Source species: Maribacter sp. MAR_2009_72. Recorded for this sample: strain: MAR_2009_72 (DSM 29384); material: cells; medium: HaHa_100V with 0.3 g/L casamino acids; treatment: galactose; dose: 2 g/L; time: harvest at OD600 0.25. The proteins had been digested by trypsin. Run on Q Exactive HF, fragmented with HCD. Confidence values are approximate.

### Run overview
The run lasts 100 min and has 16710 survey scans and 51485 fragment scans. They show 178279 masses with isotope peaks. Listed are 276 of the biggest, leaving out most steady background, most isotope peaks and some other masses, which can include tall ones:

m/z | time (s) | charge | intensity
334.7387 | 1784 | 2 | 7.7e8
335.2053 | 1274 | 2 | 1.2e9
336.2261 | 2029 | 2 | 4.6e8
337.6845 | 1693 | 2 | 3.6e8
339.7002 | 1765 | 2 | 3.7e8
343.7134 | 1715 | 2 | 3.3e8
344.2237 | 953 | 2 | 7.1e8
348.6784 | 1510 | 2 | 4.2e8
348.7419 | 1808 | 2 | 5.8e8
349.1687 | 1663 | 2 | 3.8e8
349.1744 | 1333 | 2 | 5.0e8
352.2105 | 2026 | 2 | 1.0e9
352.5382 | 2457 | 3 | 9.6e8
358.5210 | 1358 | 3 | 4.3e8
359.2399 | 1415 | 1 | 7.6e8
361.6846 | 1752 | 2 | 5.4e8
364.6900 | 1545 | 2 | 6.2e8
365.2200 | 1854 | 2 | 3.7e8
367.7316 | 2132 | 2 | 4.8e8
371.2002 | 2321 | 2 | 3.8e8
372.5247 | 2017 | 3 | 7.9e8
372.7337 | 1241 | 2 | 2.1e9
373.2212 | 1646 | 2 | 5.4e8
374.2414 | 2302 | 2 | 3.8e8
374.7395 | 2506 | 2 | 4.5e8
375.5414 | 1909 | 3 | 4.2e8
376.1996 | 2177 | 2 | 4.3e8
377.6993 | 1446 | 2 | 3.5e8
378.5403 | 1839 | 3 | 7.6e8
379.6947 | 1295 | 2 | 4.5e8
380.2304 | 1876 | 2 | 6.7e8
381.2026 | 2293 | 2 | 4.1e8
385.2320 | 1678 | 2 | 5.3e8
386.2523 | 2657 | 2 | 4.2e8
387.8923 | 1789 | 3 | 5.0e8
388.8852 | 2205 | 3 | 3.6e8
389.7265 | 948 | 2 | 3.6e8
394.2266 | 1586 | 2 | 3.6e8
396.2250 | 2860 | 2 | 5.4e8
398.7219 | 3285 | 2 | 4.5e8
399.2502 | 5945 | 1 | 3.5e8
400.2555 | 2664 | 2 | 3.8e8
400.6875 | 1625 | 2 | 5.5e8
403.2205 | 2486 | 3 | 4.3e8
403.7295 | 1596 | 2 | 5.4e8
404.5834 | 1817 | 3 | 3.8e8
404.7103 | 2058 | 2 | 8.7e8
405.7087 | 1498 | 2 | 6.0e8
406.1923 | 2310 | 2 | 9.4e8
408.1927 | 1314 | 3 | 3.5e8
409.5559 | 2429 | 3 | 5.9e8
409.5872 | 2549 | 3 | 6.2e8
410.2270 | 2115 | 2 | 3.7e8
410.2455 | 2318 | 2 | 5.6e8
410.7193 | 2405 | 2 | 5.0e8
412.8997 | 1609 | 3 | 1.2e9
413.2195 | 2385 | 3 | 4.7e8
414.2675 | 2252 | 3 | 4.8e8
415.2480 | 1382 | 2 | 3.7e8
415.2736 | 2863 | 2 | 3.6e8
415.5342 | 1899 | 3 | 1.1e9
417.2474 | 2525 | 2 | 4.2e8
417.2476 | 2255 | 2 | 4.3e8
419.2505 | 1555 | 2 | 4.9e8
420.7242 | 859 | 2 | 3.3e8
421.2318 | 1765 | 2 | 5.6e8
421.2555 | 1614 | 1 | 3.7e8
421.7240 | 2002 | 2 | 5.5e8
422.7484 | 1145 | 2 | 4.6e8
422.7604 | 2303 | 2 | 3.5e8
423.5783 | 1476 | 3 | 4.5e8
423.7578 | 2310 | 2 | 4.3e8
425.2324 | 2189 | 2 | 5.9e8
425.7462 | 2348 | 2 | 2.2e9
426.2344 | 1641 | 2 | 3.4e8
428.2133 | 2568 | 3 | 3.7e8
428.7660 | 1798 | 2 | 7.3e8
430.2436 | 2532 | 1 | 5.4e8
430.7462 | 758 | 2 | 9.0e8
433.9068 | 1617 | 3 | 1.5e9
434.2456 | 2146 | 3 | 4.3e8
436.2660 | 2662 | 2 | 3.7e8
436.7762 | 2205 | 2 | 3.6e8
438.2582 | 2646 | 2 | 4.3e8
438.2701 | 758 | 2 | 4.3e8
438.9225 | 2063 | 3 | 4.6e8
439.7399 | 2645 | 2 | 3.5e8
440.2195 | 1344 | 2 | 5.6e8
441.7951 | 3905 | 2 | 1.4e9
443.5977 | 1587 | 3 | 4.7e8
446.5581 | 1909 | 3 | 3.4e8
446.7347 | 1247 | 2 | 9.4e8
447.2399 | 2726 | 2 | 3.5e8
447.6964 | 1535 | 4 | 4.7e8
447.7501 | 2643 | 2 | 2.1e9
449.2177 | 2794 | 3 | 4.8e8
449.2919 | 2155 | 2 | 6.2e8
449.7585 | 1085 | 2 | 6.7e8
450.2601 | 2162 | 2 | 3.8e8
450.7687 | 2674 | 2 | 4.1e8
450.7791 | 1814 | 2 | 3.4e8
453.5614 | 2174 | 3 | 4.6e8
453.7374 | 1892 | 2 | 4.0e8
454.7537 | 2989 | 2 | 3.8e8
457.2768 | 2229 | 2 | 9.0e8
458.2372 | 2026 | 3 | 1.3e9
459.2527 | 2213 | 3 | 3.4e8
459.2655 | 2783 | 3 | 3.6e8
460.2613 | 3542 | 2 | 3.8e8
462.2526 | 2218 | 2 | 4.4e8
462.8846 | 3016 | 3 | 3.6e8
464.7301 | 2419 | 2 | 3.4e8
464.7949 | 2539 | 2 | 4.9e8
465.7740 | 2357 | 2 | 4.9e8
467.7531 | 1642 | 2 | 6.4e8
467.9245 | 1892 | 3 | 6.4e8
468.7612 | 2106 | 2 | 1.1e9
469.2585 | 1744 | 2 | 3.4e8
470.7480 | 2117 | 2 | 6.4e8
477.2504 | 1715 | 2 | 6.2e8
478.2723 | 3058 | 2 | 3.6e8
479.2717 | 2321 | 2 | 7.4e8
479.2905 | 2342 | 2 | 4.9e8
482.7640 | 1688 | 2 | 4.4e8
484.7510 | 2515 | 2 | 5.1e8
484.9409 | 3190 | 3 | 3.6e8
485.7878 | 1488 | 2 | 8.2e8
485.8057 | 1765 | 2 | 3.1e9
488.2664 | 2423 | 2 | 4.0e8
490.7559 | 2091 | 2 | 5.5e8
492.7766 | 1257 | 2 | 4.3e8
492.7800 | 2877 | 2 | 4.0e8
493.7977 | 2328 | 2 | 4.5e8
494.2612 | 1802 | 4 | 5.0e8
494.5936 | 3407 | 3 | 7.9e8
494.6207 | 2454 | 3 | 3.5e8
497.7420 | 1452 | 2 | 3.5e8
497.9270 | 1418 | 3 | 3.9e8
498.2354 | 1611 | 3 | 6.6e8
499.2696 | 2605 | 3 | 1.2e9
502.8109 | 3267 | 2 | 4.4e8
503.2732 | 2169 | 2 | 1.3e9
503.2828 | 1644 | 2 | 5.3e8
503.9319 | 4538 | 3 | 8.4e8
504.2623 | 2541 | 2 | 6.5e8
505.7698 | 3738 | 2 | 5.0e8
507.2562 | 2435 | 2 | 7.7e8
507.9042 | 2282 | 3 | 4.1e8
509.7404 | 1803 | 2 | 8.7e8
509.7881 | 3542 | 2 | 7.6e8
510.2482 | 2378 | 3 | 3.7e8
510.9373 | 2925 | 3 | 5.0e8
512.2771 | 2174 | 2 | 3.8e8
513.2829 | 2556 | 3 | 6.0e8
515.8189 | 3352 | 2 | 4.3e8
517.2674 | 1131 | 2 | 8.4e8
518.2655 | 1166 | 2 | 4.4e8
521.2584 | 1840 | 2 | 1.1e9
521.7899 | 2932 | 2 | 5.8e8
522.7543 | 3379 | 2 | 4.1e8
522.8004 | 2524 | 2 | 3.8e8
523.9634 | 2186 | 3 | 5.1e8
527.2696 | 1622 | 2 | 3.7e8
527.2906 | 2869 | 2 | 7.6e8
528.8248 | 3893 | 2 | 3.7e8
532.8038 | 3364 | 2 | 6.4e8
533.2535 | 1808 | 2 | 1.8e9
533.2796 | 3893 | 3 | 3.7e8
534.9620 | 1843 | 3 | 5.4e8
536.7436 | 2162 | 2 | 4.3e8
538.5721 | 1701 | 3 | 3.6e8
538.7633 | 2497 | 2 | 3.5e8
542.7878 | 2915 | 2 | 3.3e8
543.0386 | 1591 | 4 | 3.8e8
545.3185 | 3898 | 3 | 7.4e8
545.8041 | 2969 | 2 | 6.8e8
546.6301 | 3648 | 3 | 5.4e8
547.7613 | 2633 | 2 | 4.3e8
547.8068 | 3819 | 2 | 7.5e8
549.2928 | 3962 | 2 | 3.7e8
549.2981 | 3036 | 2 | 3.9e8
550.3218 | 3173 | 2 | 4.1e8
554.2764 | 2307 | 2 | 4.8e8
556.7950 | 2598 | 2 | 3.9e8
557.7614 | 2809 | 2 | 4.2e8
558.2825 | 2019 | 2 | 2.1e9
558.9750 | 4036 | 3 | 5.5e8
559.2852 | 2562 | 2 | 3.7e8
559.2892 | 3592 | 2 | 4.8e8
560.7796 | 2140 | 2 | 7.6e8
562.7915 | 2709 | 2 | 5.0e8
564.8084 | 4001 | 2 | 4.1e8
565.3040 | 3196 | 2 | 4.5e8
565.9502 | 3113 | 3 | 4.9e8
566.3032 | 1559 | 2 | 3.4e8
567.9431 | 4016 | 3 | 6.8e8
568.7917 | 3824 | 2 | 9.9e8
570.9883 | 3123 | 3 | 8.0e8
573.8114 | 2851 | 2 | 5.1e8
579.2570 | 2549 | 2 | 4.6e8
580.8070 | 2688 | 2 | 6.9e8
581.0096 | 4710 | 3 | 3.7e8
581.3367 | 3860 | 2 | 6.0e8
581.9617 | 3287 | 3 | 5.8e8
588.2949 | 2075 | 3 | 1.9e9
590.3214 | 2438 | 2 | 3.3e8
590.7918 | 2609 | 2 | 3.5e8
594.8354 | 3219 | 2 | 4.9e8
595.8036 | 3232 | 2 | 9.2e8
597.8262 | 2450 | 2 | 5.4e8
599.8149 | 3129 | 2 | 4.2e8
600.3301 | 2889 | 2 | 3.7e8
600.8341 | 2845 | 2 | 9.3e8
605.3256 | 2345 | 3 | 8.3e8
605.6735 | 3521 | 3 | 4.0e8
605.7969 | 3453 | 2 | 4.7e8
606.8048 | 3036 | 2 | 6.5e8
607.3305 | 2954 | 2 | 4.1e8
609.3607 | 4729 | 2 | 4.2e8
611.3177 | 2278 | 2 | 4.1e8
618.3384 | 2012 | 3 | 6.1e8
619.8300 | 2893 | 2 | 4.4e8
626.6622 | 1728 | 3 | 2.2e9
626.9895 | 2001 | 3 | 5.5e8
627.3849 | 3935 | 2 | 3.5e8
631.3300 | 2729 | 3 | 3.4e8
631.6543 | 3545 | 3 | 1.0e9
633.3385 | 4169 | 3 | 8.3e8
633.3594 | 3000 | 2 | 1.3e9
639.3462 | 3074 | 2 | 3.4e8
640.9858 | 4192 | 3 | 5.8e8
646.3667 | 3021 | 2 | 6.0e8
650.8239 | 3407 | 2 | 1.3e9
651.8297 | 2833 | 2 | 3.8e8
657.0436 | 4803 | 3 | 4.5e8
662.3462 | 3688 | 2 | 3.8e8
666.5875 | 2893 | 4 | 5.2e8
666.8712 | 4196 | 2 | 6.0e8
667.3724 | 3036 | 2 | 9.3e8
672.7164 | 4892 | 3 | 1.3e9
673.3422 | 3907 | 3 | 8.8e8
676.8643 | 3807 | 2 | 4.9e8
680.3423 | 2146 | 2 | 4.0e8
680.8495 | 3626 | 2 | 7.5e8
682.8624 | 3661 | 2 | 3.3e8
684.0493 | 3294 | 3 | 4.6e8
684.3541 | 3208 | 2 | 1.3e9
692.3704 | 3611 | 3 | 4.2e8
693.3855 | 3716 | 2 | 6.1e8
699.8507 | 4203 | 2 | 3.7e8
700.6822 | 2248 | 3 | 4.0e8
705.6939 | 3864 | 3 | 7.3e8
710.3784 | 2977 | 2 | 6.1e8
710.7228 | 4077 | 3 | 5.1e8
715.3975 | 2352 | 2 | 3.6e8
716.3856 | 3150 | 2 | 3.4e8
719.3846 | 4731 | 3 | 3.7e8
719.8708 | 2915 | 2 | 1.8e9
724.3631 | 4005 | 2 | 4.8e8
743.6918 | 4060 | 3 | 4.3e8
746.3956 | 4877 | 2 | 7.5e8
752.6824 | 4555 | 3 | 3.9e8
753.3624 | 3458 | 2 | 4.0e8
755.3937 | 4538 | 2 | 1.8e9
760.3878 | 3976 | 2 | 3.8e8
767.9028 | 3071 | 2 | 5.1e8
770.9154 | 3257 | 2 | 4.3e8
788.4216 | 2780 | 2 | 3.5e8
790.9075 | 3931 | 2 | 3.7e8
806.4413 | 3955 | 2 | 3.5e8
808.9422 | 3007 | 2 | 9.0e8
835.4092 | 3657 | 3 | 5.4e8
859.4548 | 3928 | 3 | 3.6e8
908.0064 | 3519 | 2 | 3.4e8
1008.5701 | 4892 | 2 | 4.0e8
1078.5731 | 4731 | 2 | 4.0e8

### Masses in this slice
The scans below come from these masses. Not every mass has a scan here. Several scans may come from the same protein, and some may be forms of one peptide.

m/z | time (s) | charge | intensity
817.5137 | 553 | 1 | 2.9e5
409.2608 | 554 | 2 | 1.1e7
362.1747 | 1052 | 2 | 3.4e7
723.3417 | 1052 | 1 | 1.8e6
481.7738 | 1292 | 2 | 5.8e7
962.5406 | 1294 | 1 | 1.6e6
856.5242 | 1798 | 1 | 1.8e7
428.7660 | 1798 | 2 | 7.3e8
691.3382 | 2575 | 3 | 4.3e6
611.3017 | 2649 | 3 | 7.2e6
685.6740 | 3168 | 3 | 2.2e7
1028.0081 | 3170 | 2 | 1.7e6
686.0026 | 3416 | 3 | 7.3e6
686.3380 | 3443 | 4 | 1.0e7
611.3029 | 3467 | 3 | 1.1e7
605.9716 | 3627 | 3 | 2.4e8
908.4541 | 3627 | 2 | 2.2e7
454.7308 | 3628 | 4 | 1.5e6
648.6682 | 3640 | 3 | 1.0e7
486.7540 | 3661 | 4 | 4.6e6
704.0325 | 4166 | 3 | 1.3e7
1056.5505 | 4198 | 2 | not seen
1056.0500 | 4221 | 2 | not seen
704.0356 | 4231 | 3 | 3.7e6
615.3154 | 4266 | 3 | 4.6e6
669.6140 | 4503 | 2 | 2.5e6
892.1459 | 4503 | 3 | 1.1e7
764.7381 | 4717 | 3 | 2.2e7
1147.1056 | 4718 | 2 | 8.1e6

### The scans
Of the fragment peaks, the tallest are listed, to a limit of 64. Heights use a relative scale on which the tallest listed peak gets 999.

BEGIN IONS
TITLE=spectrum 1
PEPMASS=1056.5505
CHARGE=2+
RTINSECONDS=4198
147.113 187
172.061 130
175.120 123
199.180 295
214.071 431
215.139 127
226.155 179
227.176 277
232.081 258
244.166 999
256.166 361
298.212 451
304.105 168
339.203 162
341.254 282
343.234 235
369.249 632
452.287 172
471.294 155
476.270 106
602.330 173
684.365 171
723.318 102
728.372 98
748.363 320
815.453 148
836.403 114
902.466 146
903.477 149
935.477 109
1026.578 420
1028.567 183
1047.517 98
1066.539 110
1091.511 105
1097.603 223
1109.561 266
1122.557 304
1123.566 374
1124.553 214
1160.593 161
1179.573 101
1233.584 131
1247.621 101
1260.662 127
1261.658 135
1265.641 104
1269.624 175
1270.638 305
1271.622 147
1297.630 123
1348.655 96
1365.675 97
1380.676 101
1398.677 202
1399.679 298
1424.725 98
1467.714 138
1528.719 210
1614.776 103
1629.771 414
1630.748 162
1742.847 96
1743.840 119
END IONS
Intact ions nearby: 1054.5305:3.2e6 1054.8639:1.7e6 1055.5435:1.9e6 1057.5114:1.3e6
Labelled peaks: y1+ 147.113 | a2+ 199.180 | y2-H2O+ 226.155 | b2+ 227.176 | y2+ 244.166 | int. IAA 256.166 | b3+ 298.212 | a4+ 341.254 | y3+ 343.234 | b4+ 369.249 | y4+ 471.294 | y5+ 602.330 | y6-NH3+ 684.365 | y7+ 815.453 | y8+ 902.466 | y8+ M+1 903.477 | y9-H2O+ 1047.517 | y10+ 1122.557 | y10+ M+1 1123.566 | y11+ 1269.624 | y11+ M+1 1270.638 | y12-H2O+ 1380.676 | y12+ 1398.677 | y12+ M+1 1399.679
Putative peptide: IIAALTEEFGYSNVMQVPK selected as M+2 [0.99]
From: Large ribosomal subunit protein uL5 (rplE, A0A1H4NB15, Maribacter dokdonensis)

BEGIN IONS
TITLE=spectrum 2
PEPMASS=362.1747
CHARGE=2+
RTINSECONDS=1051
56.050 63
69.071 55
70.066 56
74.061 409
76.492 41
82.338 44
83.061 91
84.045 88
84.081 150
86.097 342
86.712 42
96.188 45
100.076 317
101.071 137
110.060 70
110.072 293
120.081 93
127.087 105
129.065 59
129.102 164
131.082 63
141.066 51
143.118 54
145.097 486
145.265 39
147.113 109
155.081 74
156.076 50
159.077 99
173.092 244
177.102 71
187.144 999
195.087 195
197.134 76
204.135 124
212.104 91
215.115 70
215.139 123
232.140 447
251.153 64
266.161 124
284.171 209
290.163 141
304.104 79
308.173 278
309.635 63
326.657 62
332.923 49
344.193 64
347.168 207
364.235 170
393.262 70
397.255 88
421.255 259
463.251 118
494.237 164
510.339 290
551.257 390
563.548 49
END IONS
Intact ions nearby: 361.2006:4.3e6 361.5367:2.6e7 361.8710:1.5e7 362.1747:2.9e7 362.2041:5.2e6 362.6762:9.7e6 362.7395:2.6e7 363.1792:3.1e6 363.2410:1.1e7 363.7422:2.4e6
Labelled peaks: immonium T 74.061 | immonium F 120.081 | a2+ 145.097 | b2-H2O+ 155.081 | b2+ 173.092 | b3-H2O+ 212.104 | y2-NH3+ 215.115 | y2+ 232.140 | y6++ 326.657 | y3+ 347.168 | y4+ 494.237 | y5+ 551.257
Putative peptide: ATGFDGR [0.98]
From: Large ribosomal subunit protein uL5 (rplE, A0A1H4NB15, Maribacter dokdonensis)

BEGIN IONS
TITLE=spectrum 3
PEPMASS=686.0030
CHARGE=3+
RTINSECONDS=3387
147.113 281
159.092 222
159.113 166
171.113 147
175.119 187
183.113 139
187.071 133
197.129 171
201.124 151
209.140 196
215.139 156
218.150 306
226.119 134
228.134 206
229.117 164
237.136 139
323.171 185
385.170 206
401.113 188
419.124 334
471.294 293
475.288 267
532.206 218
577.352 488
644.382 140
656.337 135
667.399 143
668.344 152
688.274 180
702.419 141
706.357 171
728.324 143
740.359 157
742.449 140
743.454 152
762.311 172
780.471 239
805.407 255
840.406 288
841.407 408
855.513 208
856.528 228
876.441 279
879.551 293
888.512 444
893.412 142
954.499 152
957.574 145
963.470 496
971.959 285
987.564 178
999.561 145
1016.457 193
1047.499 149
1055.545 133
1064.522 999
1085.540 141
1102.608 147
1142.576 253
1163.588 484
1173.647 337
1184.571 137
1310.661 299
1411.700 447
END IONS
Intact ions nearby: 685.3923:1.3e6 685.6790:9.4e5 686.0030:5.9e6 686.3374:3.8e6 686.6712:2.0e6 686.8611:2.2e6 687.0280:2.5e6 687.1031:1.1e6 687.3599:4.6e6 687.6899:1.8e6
Labelled peaks: y1+ 147.113 | y2-NH3+ 201.124 | y2+ 218.150 | b2+ 228.134 | y4+ 475.288 | y13++ 706.357 | b7-NH3+ 728.324 | y7+ 805.407 | y8+ 876.441 | y9+ 963.470 | y10-NH3+ 1047.499 | y10+ 1064.522 | y11+ 1163.588 | y12+ 1310.661 | y13+ 1411.700
Putative peptide: INGMDITFVTSANTDKEAK selected as M+1 [0.90]
From: Large ribosomal subunit protein uL5 (rplE, A0A1H4NB15, Maribacter dokdonensis)

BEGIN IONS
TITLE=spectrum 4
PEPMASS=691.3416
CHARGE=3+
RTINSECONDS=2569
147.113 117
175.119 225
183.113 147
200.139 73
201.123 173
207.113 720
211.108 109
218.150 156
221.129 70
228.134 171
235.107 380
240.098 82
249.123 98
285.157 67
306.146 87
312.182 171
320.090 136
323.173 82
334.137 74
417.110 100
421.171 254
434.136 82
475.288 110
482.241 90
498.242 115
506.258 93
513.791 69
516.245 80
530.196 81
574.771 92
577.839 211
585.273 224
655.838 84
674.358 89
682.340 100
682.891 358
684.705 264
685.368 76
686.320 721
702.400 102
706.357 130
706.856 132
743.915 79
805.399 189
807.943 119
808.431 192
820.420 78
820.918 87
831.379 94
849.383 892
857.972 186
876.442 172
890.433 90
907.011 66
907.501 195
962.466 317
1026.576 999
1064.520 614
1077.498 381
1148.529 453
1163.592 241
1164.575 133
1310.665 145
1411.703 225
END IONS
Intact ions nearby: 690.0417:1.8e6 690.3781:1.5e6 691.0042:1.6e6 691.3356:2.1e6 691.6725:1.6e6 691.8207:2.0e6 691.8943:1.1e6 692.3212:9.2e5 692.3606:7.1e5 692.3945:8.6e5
Labelled peaks: y1+ 147.113 | a2+ 200.139 | y2-NH3+ 201.123 | b2-NH3+ 211.108 | y2+ 218.150 | b2+ 228.134 | b3+ 285.157 | int. GM[Oxidation]D 320.090 | int. NGM[Oxidation]D 434.136 | y4+ 475.288 | y9++ 482.241 | b5-NH3+ 530.196 | y12++ 655.838 | y13++ 706.357 | y13++ M+1 706.856 | y7+ 805.399 | y15++ 820.420 | y15++ M+1 820.918 | y8+ 876.442 | y10+ 1064.520 | y11+ 1163.592 | y12+ 1310.665 | y13+ 1411.703
Putative peptide: INGM[Oxidation]DITFVTSANTDKEAK selected as M+1 [0.99]
From: Large ribosomal subunit protein uL5 (rplE, A0A1H4NB15, Maribacter dokdonensis)

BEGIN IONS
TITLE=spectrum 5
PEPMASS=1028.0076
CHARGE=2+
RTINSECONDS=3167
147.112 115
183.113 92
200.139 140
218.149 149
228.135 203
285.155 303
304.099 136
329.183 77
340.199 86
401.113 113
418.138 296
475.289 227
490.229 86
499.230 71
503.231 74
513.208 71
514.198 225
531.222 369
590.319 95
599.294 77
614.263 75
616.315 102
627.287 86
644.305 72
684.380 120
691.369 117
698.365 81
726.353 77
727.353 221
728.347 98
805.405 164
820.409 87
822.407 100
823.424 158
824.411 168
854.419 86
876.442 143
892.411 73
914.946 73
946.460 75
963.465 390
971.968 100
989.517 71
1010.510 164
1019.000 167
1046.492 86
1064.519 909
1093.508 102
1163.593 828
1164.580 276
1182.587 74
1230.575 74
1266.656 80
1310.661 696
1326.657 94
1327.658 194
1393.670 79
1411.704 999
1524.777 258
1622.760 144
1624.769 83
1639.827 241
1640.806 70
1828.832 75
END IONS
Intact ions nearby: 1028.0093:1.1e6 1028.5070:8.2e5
Labelled peaks: y1+ 147.112 | a2+ 200.139 | y2+ 218.149 | b2+ 228.135 | b3+ 285.155 | y3-H2O+ 329.183 | int. NGMD 418.138 | y4+ 475.289 | a5+ 503.231 | b5-H2O+ 513.208 | b5-NH3+ 514.198 | b5+ 531.222 | y5+ 590.319 | a6+ 616.315 | b6-NH3+ 627.287 | b6+ 644.305 | y6+ 691.369 | b7-H2O+ 727.353 | y7+ 805.405 | y15++ 820.409 | y8+ 876.442 | b8+ 892.411 | y9-NH3+ 946.460 | y9+ 963.465 | precursor-H2O++ 1019.000 | y10-H2O+ 1046.492 | y10+ 1064.519 | y11+ 1163.593 | y12+ 1310.661 | y13-H2O+ 1393.670 | y13+ 1411.704 | y14+ 1524.777 | y15-NH3+ 1622.760 | y15+ 1639.827
Putative peptide: INGMDITFVTSANTDKEAK [0.99]
From: Large ribosomal subunit protein uL5 (rplE, A0A1H4NB15, Maribacter dokdonensis)

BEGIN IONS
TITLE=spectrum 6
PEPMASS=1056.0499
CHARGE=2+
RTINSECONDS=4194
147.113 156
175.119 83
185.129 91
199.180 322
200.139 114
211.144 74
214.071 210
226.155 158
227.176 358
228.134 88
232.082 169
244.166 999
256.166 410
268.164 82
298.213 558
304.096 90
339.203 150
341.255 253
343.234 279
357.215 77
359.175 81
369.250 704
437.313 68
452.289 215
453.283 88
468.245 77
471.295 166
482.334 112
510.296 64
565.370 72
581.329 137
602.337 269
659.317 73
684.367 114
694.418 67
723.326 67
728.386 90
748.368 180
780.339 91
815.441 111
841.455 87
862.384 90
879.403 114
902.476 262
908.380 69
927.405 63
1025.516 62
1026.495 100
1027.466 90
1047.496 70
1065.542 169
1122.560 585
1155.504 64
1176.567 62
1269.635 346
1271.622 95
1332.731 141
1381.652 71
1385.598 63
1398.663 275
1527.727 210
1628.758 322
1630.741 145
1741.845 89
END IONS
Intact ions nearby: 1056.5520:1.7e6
Labelled peaks: y1+ 147.113 | int. IA 185.129 | a2+ 199.180 | int. QV-CO 200.139 | y2-H2O+ 226.155 | b2+ 227.176 | int. QV 228.134 | y2+ 244.166 | int. IAA 256.166 | b3+ 298.213 | a4+ 341.255 | y3+ 343.234 | int. AALT 357.215 | int. VMQ 359.175 | b4+ 369.250 | y4-H2O+ 453.283 | y4+ 471.295 | b5+ 482.334 | b6-H2O+ 565.370 | y5+ 602.337 | y6-NH3+ 684.367 | b7-H2O+ 694.418 | y7+ 815.441 | b8+ 841.455 | y8+ 902.476 | y9+ 1065.542 | y10+ 1122.560 | y11+ 1269.635 | y12-NH3+ 1381.652 | y12+ 1398.663 | y13+ 1527.727 | y14+ 1628.758 | y15+ 1741.845
Putative peptide: IIAALTEEFGYSNVMQVPK selected as M+1 [0.99]
From: Large ribosomal subunit protein uL5 (rplE, A0A1H4NB15, Maribacter dokdonensis)

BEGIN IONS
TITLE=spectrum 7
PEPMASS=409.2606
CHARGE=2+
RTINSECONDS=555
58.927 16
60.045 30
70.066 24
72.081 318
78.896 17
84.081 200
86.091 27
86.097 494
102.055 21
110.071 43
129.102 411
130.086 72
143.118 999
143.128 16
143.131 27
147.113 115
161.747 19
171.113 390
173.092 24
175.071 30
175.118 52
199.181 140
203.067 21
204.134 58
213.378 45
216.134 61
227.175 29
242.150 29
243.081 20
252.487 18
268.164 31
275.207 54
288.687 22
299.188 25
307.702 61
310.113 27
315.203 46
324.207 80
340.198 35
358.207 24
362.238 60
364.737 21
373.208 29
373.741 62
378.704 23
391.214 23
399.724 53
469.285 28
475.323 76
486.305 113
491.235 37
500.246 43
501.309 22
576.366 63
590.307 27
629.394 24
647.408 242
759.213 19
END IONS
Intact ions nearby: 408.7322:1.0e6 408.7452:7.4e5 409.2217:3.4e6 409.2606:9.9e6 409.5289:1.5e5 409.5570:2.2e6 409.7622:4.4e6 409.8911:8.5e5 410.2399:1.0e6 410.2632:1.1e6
Labelled peaks: immonium S 60.045 | immonium V 72.081 | immonium K-NH3 84.081 | immonium L/I 86.097 | y1-H2O+ 129.102 | y1-NH3+ 130.086 | a2+ 143.118 | y1+ 147.113 | b2+ 171.113 | int. AT 173.092 | int. SK 216.134 | b3+ 242.150 | y2+ 275.207 | y5++ 288.687 | y6-H2O++ 315.203 | y6++ 324.207 | y3+ 362.238 | y7-H2O++ 364.737 | int. ATLS 373.208 | y7++ 373.741 | y4+ 475.323 | y5+ 576.366 | y6-H2O+ 629.394 | y6+ 647.408
Putative peptide: AVATLSKK [0.99]
From: a variant or close relative of Large ribosomal subunit protein uL5 (rplE, A0A1H4NB15, Maribacter dokdonensis)

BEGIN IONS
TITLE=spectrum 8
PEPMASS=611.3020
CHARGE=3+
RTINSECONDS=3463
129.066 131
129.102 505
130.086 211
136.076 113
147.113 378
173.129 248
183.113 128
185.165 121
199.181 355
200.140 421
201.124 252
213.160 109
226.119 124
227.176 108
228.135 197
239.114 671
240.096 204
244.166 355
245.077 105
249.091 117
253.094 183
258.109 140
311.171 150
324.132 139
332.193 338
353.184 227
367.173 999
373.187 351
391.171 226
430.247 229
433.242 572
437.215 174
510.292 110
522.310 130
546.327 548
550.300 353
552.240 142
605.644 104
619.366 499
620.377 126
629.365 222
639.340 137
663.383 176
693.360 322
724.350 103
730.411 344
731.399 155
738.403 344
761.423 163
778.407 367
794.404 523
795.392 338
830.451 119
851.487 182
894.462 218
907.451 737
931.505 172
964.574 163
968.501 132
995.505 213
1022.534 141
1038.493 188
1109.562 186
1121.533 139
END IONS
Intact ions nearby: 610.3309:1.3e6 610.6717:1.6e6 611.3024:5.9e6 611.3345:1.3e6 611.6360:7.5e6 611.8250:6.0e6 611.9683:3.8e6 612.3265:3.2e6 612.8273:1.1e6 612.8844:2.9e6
Labelled peaks: y1-H2O+ 129.102 | y1-NH3+ 130.086 | y1+ 147.113 | a2+ 199.181 | b2+ 227.176 | int. DHA 324.132 | y3+ 332.193 | y4+ 433.242 | int. IDHA 437.215 | y5+ 546.327 | b5+ 550.300 | y6-CH4SO+ 629.365 | b6+ 663.383 | y6+ 693.360 | y7-CH4SO+ 730.411 | b7+ 778.407 | y7+ 794.404 | b8+ 907.451 | b9+ 1038.493 | b10-H2O+ 1121.533
Putative peptide: LIDHAIDEMTM[Oxidation]ITGQK [0.99]
From: Large ribosomal subunit protein uL5 (rplE, A0A1H4NB15, Maribacter dokdonensis)
Apparently also in the isolation window: NLTVAFM[Oxidation]PWK, 2+, precursor 611.82. Ions: b2+ 228.135 | y3+ 430.247 | y5+ 724.350 | y6+ 795.392 | y8+ 995.505

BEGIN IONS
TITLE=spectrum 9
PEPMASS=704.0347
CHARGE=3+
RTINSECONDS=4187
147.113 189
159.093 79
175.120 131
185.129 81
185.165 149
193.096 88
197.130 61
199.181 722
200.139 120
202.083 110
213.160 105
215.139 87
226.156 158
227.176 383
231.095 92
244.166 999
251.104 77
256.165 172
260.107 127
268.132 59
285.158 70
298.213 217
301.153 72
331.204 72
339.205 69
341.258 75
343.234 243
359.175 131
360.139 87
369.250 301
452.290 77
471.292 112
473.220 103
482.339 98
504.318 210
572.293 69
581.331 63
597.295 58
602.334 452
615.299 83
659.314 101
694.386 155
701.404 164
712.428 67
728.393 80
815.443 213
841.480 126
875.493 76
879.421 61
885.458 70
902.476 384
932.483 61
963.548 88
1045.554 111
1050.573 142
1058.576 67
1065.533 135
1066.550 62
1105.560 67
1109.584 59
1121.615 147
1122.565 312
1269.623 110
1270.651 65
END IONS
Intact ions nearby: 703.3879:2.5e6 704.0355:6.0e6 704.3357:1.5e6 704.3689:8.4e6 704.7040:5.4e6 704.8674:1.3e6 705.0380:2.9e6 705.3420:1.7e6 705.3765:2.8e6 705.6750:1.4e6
Labelled peaks: y1+ 147.113 | int. IA 185.129 | int. VP 197.130 | a2+ 199.181 | int. SN 202.083 | int. LT 215.139 | y2-H2O+ 226.156 | b2+ 227.176 | y2+ 244.166 | int. YS 251.104 | int. IAA 256.165 | int. MQ 260.107 | b3+ 298.213 | int. SNV 301.153 | a4+ 341.258 | y3+ 343.234 | int. VMQ 359.175 | int. TEE 360.139 | b4+ 369.250 | y4+ 471.292 | int. NVMQ 473.220 | b5+ 482.339 | y5+ 602.334 | y6+ 701.404 | b7+ 712.428 | y7+ 815.443 | y8-NH3+ 885.458 | y8+ 902.476 | b10+ 1045.554 | y9+ 1065.533 | y10+ 1122.565 | y11+ 1269.623
Putative peptide: IIAALTEEFGYSNVMQVPK [0.99]
From: Large ribosomal subunit protein uL5 (rplE, A0A1H4NB15, Maribacter dokdonensis)

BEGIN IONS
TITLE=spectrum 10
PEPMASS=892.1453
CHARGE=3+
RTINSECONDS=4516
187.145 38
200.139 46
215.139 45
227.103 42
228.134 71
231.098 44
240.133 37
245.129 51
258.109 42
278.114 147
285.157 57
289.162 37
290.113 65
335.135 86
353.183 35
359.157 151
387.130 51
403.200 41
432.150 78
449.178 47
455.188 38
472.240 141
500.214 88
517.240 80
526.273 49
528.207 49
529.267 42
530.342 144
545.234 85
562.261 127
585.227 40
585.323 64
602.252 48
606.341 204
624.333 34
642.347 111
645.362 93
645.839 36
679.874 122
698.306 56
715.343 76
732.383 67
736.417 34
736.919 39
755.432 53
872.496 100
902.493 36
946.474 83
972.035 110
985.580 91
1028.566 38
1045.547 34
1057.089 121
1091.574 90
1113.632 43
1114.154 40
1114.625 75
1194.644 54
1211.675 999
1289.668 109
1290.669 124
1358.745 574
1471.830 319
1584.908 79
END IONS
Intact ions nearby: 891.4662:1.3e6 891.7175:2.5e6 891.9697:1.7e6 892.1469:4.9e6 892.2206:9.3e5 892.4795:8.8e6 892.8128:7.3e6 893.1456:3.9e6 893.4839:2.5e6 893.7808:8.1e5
Labelled peaks: int. IT-CO 187.145 | int. NL-CO 200.139 | int. IT 215.139 | int. PE 227.103 | int. NL 228.134 | int. TE 231.098 | int. FP 245.129 | int. EQ 258.109 | int. NY 278.114 | int. NLG 285.157 | y2+ 289.162 | b3+ 335.135 | int. TEQ 359.157 | b4-NH3+ 432.150 | b4+ 449.178 | int. ITEQ 472.240 | y4+ 530.342 | b5-NH3+ 545.234 | b5+ 562.261 | b6-NH3+ 602.252 | y10++ 606.341 | y5+ 645.362 | y11++ 679.874 | b7-NH3+ 715.343 | y12++ 736.417 | y12++ M+1 736.919 | y7+ 872.496 | y16++ 972.035 | y8+ 985.580 | y18++ 1057.089 | y19++ 1113.632 | y9+ 1114.625 | y10-NH3+ 1194.644 | y10+ 1211.675 | y11+ 1358.745 | y12+ 1471.830 | y13+ 1584.908
Putative peptide: GNYNLGITEQIIFPEINIDKINR [0.99]
From: a variant or close relative of Large ribosomal subunit protein uL5 (rplE, A0A1H4NB15, Maribacter dokdonensis)

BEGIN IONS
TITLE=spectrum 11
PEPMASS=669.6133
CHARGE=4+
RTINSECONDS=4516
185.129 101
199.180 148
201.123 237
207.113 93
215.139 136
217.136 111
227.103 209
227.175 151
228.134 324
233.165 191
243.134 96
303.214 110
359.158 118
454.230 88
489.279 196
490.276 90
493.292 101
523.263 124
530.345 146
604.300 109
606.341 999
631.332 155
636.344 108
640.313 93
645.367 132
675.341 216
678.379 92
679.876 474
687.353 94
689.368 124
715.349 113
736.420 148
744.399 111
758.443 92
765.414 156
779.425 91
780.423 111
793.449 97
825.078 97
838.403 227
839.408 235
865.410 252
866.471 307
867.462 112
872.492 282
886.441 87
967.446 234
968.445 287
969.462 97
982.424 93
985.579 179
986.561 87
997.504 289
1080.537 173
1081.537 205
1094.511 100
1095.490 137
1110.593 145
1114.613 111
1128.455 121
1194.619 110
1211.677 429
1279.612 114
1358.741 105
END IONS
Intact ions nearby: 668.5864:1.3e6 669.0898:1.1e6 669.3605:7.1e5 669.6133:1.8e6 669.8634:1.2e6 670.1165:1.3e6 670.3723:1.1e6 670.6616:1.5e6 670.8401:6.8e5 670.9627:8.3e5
Labelled peaks: int. TEQ 359.158 | int. PEIN 454.230 | y8++ 493.292 | y4+ 530.345 | y10++ 606.341 | y5+ 645.367 | y11++ 679.876 | b7-NH3+ 715.349 | y12++ 736.420 | y6+ 758.443 | y7+ 872.492 | y8+ 985.579 | y9+ 1114.613 | y10+ 1211.677 | y11+ 1358.741
Putative peptide: GNYNLGITEQIIFPEINIDKINR selected as M+1 [0.80] / something else [0.20]
From: a variant or close relative of Large ribosomal subunit protein uL5 (rplE, A0A1H4NB15, Maribacter dokdonensis), if the peptide is right

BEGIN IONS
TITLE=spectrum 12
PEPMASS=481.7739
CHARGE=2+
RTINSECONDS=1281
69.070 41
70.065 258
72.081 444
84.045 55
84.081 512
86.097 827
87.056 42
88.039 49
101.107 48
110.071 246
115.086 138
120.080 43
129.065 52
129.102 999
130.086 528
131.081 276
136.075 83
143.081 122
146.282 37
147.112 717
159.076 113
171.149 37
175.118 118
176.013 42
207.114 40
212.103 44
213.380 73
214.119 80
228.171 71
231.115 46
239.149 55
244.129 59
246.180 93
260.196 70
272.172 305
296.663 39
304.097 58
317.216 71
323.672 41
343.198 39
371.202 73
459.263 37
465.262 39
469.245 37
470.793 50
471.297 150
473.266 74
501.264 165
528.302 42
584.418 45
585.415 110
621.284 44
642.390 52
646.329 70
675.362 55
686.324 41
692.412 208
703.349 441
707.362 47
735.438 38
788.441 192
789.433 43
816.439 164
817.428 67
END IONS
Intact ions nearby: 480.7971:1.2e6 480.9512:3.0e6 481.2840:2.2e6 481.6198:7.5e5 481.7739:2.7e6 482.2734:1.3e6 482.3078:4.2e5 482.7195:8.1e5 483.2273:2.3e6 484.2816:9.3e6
Labelled peaks: immonium V 72.081 | immonium Q-NH3 84.045 | immonium K-NH3 84.081 | immonium L/I 86.097 | immonium D 88.039 | immonium K 101.107 | immonium F 120.080 | y1-H2O+ 129.102 | y1-NH3+ 130.086 | y1+ 147.112 | b2-NH3+ 239.149 | y2+ 260.196 | y3+ 317.216 | b5++ 323.672 | b3+ 371.202 | b5+ 646.329 | b6-NH3+ 686.324 | b6+ 703.349 | a7+ 788.441 | b7+ 816.439
Putative peptide: VRDFQGIK [0.98]
From: Large ribosomal subunit protein uL5 (rplE, A0A1H4NB15, Maribacter dokdonensis)

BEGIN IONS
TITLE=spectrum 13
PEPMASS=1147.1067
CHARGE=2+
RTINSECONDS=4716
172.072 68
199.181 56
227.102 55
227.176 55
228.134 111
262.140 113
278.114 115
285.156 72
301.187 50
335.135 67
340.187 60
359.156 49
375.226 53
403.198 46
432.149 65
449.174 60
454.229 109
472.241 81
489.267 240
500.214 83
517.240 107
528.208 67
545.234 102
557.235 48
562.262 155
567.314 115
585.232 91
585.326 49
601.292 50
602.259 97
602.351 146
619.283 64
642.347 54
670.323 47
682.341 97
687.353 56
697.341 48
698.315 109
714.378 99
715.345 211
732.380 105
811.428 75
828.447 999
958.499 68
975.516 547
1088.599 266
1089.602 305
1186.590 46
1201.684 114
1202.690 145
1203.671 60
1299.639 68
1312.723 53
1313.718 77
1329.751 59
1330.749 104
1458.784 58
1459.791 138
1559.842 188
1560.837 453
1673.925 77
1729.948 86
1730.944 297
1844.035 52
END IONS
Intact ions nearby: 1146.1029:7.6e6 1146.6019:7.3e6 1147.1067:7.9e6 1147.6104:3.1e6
Labelled peaks: b2+ 172.072 | int. II-CO 199.181 | int. PE 227.102 | int. II 227.176 | int. NL 228.134 | y2+ 262.140 | int. NY 278.114 | int. NLG 285.156 | b3+ 335.135 | int. PEI 340.187 | int. TEQ 359.156 | y3+ 375.226 | b4-NH3+ 432.149 | b4+ 449.174 | int. PEIN 454.229 | y4-NH3+ 472.241 | y4+ 489.267 | b5-NH3+ 545.234 | b5+ 562.262 | int. PEINI 567.314 | y5-NH3+ 585.326 | b6-NH3+ 602.259 | y5+ 602.351 | b6+ 619.283 | int. PEINID 682.341 | b7-NH3+ 715.345 | y7-NH3+ 811.428 | y7+ 828.447 | y8+ 975.516 | y9+ 1088.599 | y9+ M+1 1089.602 | y10+ 1201.684 | y10+ M+1 1202.690 | y11-NH3+ 1312.723 | y11-NH3+ M+1 1313.718 | y11+ 1329.751 | y11+ M+1 1330.749 | y12+ 1458.784 | y12+ M+1 1459.791 | y13+ 1559.842 | y13+ M+1 1560.837 | y15+ 1729.948 | y15+ M+1 1730.944
Putative peptide: GNYNLGITEQIIFPEINIDK selected as M+2 [0.99]
From: a variant or close relative of Large ribosomal subunit protein uL5 (rplE, A0A1H4NB15, Maribacter dokdonensis)

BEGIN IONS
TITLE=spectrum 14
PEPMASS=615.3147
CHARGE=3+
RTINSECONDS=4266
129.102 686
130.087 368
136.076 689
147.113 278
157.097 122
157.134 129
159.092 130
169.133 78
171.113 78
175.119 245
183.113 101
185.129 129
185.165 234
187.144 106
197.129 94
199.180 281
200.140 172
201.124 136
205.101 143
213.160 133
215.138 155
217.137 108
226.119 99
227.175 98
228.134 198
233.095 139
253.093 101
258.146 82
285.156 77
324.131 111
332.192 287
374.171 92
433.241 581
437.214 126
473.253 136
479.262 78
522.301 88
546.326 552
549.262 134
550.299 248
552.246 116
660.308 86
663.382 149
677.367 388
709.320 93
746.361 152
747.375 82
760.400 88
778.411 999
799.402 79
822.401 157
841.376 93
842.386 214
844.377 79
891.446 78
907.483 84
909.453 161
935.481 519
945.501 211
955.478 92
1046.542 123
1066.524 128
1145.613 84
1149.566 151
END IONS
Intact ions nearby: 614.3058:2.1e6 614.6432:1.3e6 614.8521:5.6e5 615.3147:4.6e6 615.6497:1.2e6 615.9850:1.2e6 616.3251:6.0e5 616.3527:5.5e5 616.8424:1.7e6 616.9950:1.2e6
Labelled peaks: no assignments
Putative peptide: not identified

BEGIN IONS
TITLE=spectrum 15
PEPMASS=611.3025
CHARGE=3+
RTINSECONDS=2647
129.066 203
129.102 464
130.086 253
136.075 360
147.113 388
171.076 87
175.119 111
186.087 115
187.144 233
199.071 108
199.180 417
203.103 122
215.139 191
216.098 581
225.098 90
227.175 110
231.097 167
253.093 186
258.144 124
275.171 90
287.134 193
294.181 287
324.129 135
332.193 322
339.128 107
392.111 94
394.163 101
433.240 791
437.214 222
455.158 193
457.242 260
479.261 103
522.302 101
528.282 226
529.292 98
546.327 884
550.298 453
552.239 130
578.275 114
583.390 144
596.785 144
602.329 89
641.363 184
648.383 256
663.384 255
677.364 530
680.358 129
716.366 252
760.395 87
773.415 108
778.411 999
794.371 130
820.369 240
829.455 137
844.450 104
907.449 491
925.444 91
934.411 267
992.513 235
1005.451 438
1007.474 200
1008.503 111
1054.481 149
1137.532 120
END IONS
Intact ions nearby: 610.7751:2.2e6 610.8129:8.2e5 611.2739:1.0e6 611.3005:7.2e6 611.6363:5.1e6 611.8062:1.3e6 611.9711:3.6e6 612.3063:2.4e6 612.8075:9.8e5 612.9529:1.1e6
The same precursor as scan 8, but 14 min earlier. A modification may sit on another residue here, which would move the fragments between the two sites. The peaks in common include scan 8's b5+, b6+, b7+, b8+, y1+, y3+, y4+ and y5+.
Labelled peaks: y1-H2O+ 129.102 | y1-NH3+ 130.086 | y1+ 147.113 | int. GQ 186.087 | int. IT-CO 187.144 | a2+ 199.180 | int. IT 215.139 | int. DH-CO 225.098 | b2+ 227.175 | int. DH 253.093 | y2-NH3+ 258.144 | y2+ 275.171 | int. TGQ 287.134 | int. DHA 324.129 | y3+ 332.193 | int. DEM[Oxidation] 392.111 | y4+ 433.240 | int. IDHA 437.214 | b4+ 479.261 | a5+ 522.302 | y5-NH3+ 529.292 | y5+ 546.327 | b5+ 550.298 | b10++ 578.275 | b6+ 663.384 | y6+ 677.364 | b7-H2O+ 760.395 | b7+ 778.411 | b8+ 907.449 | y8+ 925.444 | b9+ 1054.481 | b10-H2O+ 1137.532
Putative peptide: LIDHAIDEM[Oxidation]TMITGQK [0.98]
From: Large ribosomal subunit protein uL5 (rplE, A0A1H4NB15, Maribacter dokdonensis)

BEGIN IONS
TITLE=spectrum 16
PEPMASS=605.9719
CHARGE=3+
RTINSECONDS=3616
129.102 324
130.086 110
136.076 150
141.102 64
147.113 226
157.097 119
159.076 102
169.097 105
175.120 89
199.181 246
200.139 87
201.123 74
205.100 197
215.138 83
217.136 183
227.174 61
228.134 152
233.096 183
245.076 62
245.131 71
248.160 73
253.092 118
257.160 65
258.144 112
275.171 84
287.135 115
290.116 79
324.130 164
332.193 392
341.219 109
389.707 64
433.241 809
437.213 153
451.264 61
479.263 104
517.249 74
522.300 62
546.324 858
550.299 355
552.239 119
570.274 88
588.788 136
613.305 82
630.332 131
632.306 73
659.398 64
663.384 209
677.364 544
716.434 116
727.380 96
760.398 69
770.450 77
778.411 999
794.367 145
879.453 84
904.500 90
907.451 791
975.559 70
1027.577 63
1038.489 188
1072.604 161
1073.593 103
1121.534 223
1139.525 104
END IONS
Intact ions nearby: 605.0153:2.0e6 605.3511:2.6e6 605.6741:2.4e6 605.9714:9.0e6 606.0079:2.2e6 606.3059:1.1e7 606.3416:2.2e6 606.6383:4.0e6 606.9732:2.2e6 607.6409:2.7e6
Against scan 8, this peptide measures about 15.99 Da lighter. The peaks in common include that scan's b6+, b7+, b8+, b9+, y1+, y3+, y4+ and y5+. Moved by the same mass: scan 8's y6+ to 677.364.
Labelled peaks: y1-H2O+ 129.102 | y1-NH3+ 130.086 | y1+ 147.113 | a2+ 199.181 | int. MT-CO 205.100 | int. IT 215.138 | int. MI-CO 217.136 | b2+ 227.174 | int. MT 233.096 | int. DE 245.076 | int. MI 245.131 | int. DH 253.092 | y2-H2O+ 257.160 | y2-NH3+ 258.144 | y2+ 275.171 | int. TGQ 287.135 | int. DHA 324.130 | y3+ 332.193 | b7++ 389.707 | y4+ 433.241 | int. IDHA 437.213 | a4+ 451.264 | b4+ 479.263 | a5+ 522.300 | y5+ 546.324 | b5+ 550.299 | b10++ 570.274 | b6+ 663.384 | y6+ 677.364 | b7-H2O+ 760.398 | b7+ 778.411 | a8+ 879.453 | b8+ 907.451 | b9+ 1038.489 | b10-H2O+ 1121.534
Putative peptide: LIDHAIDEMTMITGQK [0.99]
From: Large ribosomal subunit protein uL5 (rplE, A0A1H4NB15, Maribacter dokdonensis)
Apparently also in the isolation window: SAMLNIIPASTGAAVAVTK, 3+, precursor 605.67. Ions: b2+ 159.076 | y2+ 248.160 | b3+ 290.116 | b6+ 630.332 | y8+ 716.434 | y12+ 1072.604

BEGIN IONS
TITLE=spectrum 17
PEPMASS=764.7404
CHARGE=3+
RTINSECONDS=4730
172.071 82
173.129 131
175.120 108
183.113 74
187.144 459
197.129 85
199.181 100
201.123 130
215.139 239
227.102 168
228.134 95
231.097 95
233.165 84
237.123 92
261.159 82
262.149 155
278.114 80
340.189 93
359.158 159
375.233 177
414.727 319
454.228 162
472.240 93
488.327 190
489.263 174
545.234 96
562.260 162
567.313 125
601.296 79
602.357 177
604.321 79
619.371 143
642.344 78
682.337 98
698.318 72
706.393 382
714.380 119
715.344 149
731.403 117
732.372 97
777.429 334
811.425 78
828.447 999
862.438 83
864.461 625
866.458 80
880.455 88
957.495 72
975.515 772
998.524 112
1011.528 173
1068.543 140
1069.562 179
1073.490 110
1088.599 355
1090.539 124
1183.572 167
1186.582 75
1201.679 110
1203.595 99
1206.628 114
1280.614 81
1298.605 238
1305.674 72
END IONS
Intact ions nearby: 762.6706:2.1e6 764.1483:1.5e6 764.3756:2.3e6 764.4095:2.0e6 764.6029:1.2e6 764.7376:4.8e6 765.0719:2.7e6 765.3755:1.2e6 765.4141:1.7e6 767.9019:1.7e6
Labelled peaks: b2+ 172.071 | int. PEI 340.189 | int. TEQ 359.158 | y7++ 414.727 | int. PEIN 454.228 | y4-NH3+ 472.240 | y4+ 489.263 | b5-NH3+ 545.234 | b5+ 562.260 | int. PEINI 567.313 | y5+ 602.357 | int. PEINID 682.337 | y6-NH3+ 714.380 | b7-NH3+ 715.344 | y6+ 731.403 | b7+ 732.372 | y7-NH3+ 811.425 | y7+ 828.447 | y8-H2O+ 957.495 | y8+ 975.515 | b10-NH3+ 1073.490 | y9+ 1088.599 | b11-NH3+ 1186.582 | y10+ 1201.679 | b11+ 1203.595
Putative peptide: GNYNLGITEQIIFPEINIDK selected as M+1 [0.99]
From: a variant or close relative of Large ribosomal subunit protein uL5 (rplE, A0A1H4NB15, Maribacter dokdonensis)

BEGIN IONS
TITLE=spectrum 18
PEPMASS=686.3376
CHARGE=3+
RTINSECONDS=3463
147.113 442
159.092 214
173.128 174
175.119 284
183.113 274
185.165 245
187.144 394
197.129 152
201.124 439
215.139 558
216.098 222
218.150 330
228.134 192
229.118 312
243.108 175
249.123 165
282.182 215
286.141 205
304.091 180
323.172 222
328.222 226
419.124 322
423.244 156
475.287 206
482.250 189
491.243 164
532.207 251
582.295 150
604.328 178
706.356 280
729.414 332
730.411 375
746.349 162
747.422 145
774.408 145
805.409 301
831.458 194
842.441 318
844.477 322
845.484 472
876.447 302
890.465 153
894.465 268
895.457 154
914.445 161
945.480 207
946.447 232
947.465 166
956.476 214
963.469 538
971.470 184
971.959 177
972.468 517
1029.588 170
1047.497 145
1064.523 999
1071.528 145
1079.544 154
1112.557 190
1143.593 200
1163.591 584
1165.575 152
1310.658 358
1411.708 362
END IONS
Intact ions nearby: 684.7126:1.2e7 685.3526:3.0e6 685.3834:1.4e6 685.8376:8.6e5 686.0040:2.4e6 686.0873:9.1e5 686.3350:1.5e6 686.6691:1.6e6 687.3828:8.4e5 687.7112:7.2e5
Labelled peaks: y1+ 147.113 | int. IT-CO 187.144 | int. IT-H2O 197.129 | a2+ 201.124 | int. IT 215.139 | int. NT 216.098 | y2+ 218.150 | b2+ 229.118 | int. TF 249.123 | b3+ 286.141 | int. N[Deamidated]GMD 419.124 | y4+ 475.287 | b5+ 532.207 | y11++ 582.295 | y13++ 706.356 | b7+ 746.349 | y7+ 805.409 | y8+ 876.447 | y17++ 914.445 | y9-NH3+ 946.447 | y9+ 963.469 | y18++ 971.959 | y18++ M+1 972.468 | y10-NH3+ 1047.497 | y10+ 1064.523 | y11+ 1163.591 | y12+ 1310.658 | y13+ 1411.708
Putative peptide: IN[Deamidated]GMDITFVTSANTDKEAK selected as M+1 [0.90]
From: Large ribosomal subunit protein uL5 (rplE, A0A1H4NB15, Maribacter dokdonensis)

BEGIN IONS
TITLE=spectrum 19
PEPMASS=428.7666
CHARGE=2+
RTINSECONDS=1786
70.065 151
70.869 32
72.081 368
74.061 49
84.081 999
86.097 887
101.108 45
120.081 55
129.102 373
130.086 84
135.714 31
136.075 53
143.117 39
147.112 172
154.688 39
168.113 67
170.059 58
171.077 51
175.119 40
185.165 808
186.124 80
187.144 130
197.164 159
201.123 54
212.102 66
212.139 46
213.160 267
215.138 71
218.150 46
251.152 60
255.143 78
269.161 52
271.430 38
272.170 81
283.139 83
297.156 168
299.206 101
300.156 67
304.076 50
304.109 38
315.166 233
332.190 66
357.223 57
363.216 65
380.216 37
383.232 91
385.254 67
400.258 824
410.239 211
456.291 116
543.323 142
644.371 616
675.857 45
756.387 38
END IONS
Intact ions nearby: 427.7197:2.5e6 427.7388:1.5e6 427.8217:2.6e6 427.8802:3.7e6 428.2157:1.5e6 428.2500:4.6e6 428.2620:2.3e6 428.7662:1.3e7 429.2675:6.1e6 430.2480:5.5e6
Labelled peaks: immonium P 70.065 | immonium V 72.081 | immonium T 74.061 | immonium L/I 86.097 | y1+ 175.119 | a2+ 185.165 | int. VT 201.123 | b2+ 213.160 | y2-NH3+ 255.143 | y2+ 272.170 | y7-H2O++ 363.216 | b4-H2O+ 383.232 | y3+ 385.254 | y4+ 456.291 | y5+ 543.323 | y6+ 644.371
Putative peptide: LVTSALPR [0.99]
From: Large ribosomal subunit protein uL5 (rplE, A0A1H4NB15, Maribacter dokdonensis)

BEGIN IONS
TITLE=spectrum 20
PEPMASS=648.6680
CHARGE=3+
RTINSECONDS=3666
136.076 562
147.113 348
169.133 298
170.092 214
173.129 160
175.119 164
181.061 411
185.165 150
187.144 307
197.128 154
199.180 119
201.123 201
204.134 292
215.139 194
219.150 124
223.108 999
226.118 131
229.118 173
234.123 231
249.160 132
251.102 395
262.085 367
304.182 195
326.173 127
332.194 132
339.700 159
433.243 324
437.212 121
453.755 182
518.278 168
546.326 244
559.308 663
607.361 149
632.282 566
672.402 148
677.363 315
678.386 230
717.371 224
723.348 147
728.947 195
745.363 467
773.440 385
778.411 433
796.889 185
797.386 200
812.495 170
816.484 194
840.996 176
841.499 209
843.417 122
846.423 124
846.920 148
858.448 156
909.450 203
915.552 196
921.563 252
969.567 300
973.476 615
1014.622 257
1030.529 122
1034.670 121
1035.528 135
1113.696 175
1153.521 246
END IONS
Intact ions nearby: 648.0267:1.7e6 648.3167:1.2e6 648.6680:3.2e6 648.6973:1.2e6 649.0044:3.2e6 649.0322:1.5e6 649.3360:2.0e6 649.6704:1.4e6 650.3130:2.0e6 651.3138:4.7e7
Relative to scan 16, the neutral mass is about 128.09 Da heavier. Shared peaks include that scan's y1+, y3+, y4+, y5+ and y6+. Shifted by that mass, divided by the ion's charge: that scan's b4+ to 607.361 (b5+ here), b5+ to 678.386 (b6+ here), b7++ to 453.755 (b8++ here).
Labelled peaks: y1+ 147.113 | b3-H2O++ 169.133 | b5++ 304.182 | y3+ 332.194 | b6++ 339.700 | y4+ 433.243 | int. IDHA 437.212 | b8++ 453.755 | b9++ 518.278 | y5+ 546.326 | b5+ 607.361 | y6+ 677.363 | b6+ 678.386 | y7+ 778.411 | y8+ 909.450 | y10+ 1153.521
Putative peptide: KLIDHAIDEMTMITGQK [0.99]
From: Large ribosomal subunit protein uL5 (rplE, A0A1H4NB15, Maribacter dokdonensis)

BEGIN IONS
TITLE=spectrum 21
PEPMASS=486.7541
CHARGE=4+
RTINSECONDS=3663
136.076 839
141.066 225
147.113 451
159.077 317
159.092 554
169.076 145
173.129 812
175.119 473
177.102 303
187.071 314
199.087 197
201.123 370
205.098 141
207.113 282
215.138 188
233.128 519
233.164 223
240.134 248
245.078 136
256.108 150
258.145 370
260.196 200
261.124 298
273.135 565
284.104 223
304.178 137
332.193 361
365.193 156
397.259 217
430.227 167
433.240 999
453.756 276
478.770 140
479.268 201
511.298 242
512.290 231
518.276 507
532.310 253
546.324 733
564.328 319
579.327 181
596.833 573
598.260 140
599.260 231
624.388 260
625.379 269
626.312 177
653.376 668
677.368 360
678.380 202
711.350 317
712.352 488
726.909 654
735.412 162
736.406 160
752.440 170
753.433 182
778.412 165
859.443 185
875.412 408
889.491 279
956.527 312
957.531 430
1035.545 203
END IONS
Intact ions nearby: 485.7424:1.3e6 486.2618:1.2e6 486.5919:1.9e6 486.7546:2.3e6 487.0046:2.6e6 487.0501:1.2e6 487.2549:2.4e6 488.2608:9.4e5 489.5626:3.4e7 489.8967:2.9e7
Same neutral mass as scan 20, at another charge and at about the same time. Recurring here: that scan's b8++, b9++, y1+, y3+, y4+, y5+, y6+ and y7+.
Labelled peaks: y1+ 147.113 | y2-NH3+ 258.145 | b5++ 304.178 | y3+ 332.193 | y4+ 433.240 | b8++ 453.756 | b9++ 518.276 | y5+ 546.324 | y6+ 677.368 | y7+ 778.412 | b9+ 1035.545
Putative peptide: KLIDHAIDEMTMITGQK [0.99]
From: Large ribosomal subunit protein uL5 (rplE, A0A1H4NB15, Maribacter dokdonensis)

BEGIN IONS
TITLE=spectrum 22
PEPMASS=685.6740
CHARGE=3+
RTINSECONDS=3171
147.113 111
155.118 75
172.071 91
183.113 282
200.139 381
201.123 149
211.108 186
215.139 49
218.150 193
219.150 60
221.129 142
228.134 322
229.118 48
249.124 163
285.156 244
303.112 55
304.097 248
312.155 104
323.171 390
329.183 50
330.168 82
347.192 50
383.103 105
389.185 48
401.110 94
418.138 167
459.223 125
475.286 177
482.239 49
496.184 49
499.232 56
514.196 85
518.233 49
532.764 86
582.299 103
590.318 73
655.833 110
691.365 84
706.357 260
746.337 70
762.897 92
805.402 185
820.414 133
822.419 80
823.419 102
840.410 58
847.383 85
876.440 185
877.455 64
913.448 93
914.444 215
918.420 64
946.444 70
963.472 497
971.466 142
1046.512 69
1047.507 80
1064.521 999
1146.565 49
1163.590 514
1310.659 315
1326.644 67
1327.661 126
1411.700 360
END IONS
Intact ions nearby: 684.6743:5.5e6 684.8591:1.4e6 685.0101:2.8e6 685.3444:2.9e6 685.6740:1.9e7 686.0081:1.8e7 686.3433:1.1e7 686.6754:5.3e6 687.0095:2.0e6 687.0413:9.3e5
Same neutral mass as scan 5, in a different charge state and at about the same time. The peaks in common include that scan's y7+, y8+, y9+, y10+, y11+, y12+, y13+ and y15++.
Labelled peaks: y1+ 147.113 | int. NG 172.071 | a2+ 200.139 | y2-NH3+ 201.123 | b2-NH3+ 211.108 | int. IT 215.139 | y2+ 218.150 | int. TF-CO 221.129 | b2+ 228.134 | int. DI 229.118 | int. TF 249.124 | b3+ 285.156 | int. NGM 303.112 | int. GMD 304.097 | y3-H2O+ 329.183 | y3-NH3+ 330.168 | y3+ 347.192 | int. NGMD 418.138 | int. NTDK 459.223 | y4+ 475.286 | y9++ 482.239 | b5-NH3+ 514.196 | y10++ 532.764 | y11++ 582.299 | y5+ 590.318 | y12++ 655.833 | y6+ 691.365 | y13++ 706.357 | y14++ 762.897 | y7+ 805.402 | y15++ 820.414 | y8+ 876.440 | y17++ 914.444 | y9-NH3+ 946.444 | y9+ 963.472 | y18++ 971.466 | y10-H2O+ 1046.512 | y10-H2O+ M+1 1047.507 | y10+ 1064.521 | y11-NH3+ 1146.565 | y11+ 1163.590 | y12+ 1310.659 | y13+ 1411.700
Putative peptide: INGMDITFVTSANTDKEAK [0.99]
From: Large ribosomal subunit protein uL5 (rplE, A0A1H4NB15, Maribacter dokdonensis)

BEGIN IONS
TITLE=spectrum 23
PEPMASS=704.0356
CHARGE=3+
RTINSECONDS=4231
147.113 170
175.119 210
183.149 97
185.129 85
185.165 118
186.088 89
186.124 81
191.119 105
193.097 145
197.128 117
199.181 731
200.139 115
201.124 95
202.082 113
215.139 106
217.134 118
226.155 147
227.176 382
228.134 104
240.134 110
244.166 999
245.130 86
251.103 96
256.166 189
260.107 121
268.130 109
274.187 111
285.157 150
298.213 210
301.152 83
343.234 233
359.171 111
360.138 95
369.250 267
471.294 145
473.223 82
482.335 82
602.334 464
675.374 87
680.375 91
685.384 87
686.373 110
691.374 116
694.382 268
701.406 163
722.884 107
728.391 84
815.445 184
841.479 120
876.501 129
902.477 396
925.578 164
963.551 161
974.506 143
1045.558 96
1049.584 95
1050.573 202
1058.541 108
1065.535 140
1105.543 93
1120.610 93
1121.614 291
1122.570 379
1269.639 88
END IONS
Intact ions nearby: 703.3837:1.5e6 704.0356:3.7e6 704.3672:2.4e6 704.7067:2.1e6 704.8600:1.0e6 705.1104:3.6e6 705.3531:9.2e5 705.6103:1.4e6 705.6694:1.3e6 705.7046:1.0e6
The same precursor as scan 9. Shared peaks include scan 9's y4+, y5+, y6+, y7+, y8+, y9+, y10+ and y11+.
Labelled peaks: y1+ 147.113 | int. IA 185.129 | int. VP 197.128 | a2+ 199.181 | int. QV-CO 200.139 | int. SN 202.082 | int. LT 215.139 | y2-H2O+ 226.155 | b2+ 227.176 | int. QV 228.134 | y2+ 244.166 | int. YS 251.103 | int. IAA 256.166 | int. MQ 260.107 | b3+ 298.213 | int. SNV 301.152 | y3+ 343.234 | int. TEE 360.138 | b4+ 369.250 | y4+ 471.294 | int. LTEE 473.223 | b5+ 482.335 | y5+ 602.334 | y6+ 701.406 | y7+ 815.445 | y8+ 902.477 | b10+ 1045.558 | y9+ 1065.535 | y10-NH3+ 1105.543 | y10+ 1122.570 | y11+ 1269.639
Putative peptide: IIAALTEEFGYSNVMQVPK [0.99]
From: Large ribosomal subunit protein uL5 (rplE, A0A1H4NB15, Maribacter dokdonensis)

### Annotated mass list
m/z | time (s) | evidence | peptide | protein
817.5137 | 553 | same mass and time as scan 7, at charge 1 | AVATLSKK | a variant or close relative of rplE
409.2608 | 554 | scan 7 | AVATLSKK | a variant or close relative of rplE
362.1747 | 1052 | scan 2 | ATGFDGR | rplE
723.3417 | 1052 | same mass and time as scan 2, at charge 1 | ATGFDGR | rplE
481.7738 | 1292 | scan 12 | VRDFQGIK | rplE
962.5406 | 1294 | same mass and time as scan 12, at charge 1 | VRDFQGIK | rplE
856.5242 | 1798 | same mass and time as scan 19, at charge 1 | LVTSALPR | rplE
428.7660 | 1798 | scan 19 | LVTSALPR | rplE
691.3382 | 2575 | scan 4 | INGM[Oxidation]DITFVTSANTDKEAK selected as M+1 | rplE
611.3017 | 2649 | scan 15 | LIDHAIDEM[Oxidation]TMITGQK | rplE
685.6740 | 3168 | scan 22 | INGMDITFVTSANTDKEAK | rplE
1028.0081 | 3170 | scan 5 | INGMDITFVTSANTDKEAK | rplE
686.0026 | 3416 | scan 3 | INGMDITFVTSANTDKEAK selected as M+1 | rplE
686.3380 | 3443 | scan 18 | IN[Deamidated]GMDITFVTSANTDKEAK selected as M+1 | rplE
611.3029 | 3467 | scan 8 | LIDHAIDEMTM[Oxidation]ITGQK | rplE
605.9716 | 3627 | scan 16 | LIDHAIDEMTMITGQK | rplE
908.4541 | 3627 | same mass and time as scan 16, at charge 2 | LIDHAIDEMTMITGQK | rplE
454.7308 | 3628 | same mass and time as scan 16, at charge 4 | LIDHAIDEMTMITGQK | rplE
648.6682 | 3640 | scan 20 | KLIDHAIDEMTMITGQK | rplE
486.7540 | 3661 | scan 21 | KLIDHAIDEMTMITGQK | rplE
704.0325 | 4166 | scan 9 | IIAALTEEFGYSNVMQVPK | rplE
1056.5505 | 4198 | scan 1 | IIAALTEEFGYSNVMQVPK selected as M+2 | rplE
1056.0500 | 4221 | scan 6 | IIAALTEEFGYSNVMQVPK selected as M+1 | rplE
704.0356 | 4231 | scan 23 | IIAALTEEFGYSNVMQVPK | rplE
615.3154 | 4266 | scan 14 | not assigned | -
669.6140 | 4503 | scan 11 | GNYNLGITEQIIFPEINIDKINR selected as M+1 (uncertain) | a variant or close relative of rplE, if the peptide is right
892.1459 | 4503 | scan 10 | GNYNLGITEQIIFPEINIDKINR | a variant or close relative of rplE
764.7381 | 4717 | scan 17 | GNYNLGITEQIIFPEINIDK selected as M+1 | a variant or close relative of rplE
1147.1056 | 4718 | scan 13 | GNYNLGITEQIIFPEINIDK selected as M+2 | a variant or close relative of rplE

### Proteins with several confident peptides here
- Scans 1, 2, 3, 4, 5, 6, 7, 8, 9, 10, 12, 13, 15, 16, 17, 18, 19, 20, 21, 22 and 23: 10 peptides of Large ribosomal subunit protein uL5 (rplE, A0A1H4NB15, Maribacter dokdonensis) or of its close relatives. Scan 11 may belong here too.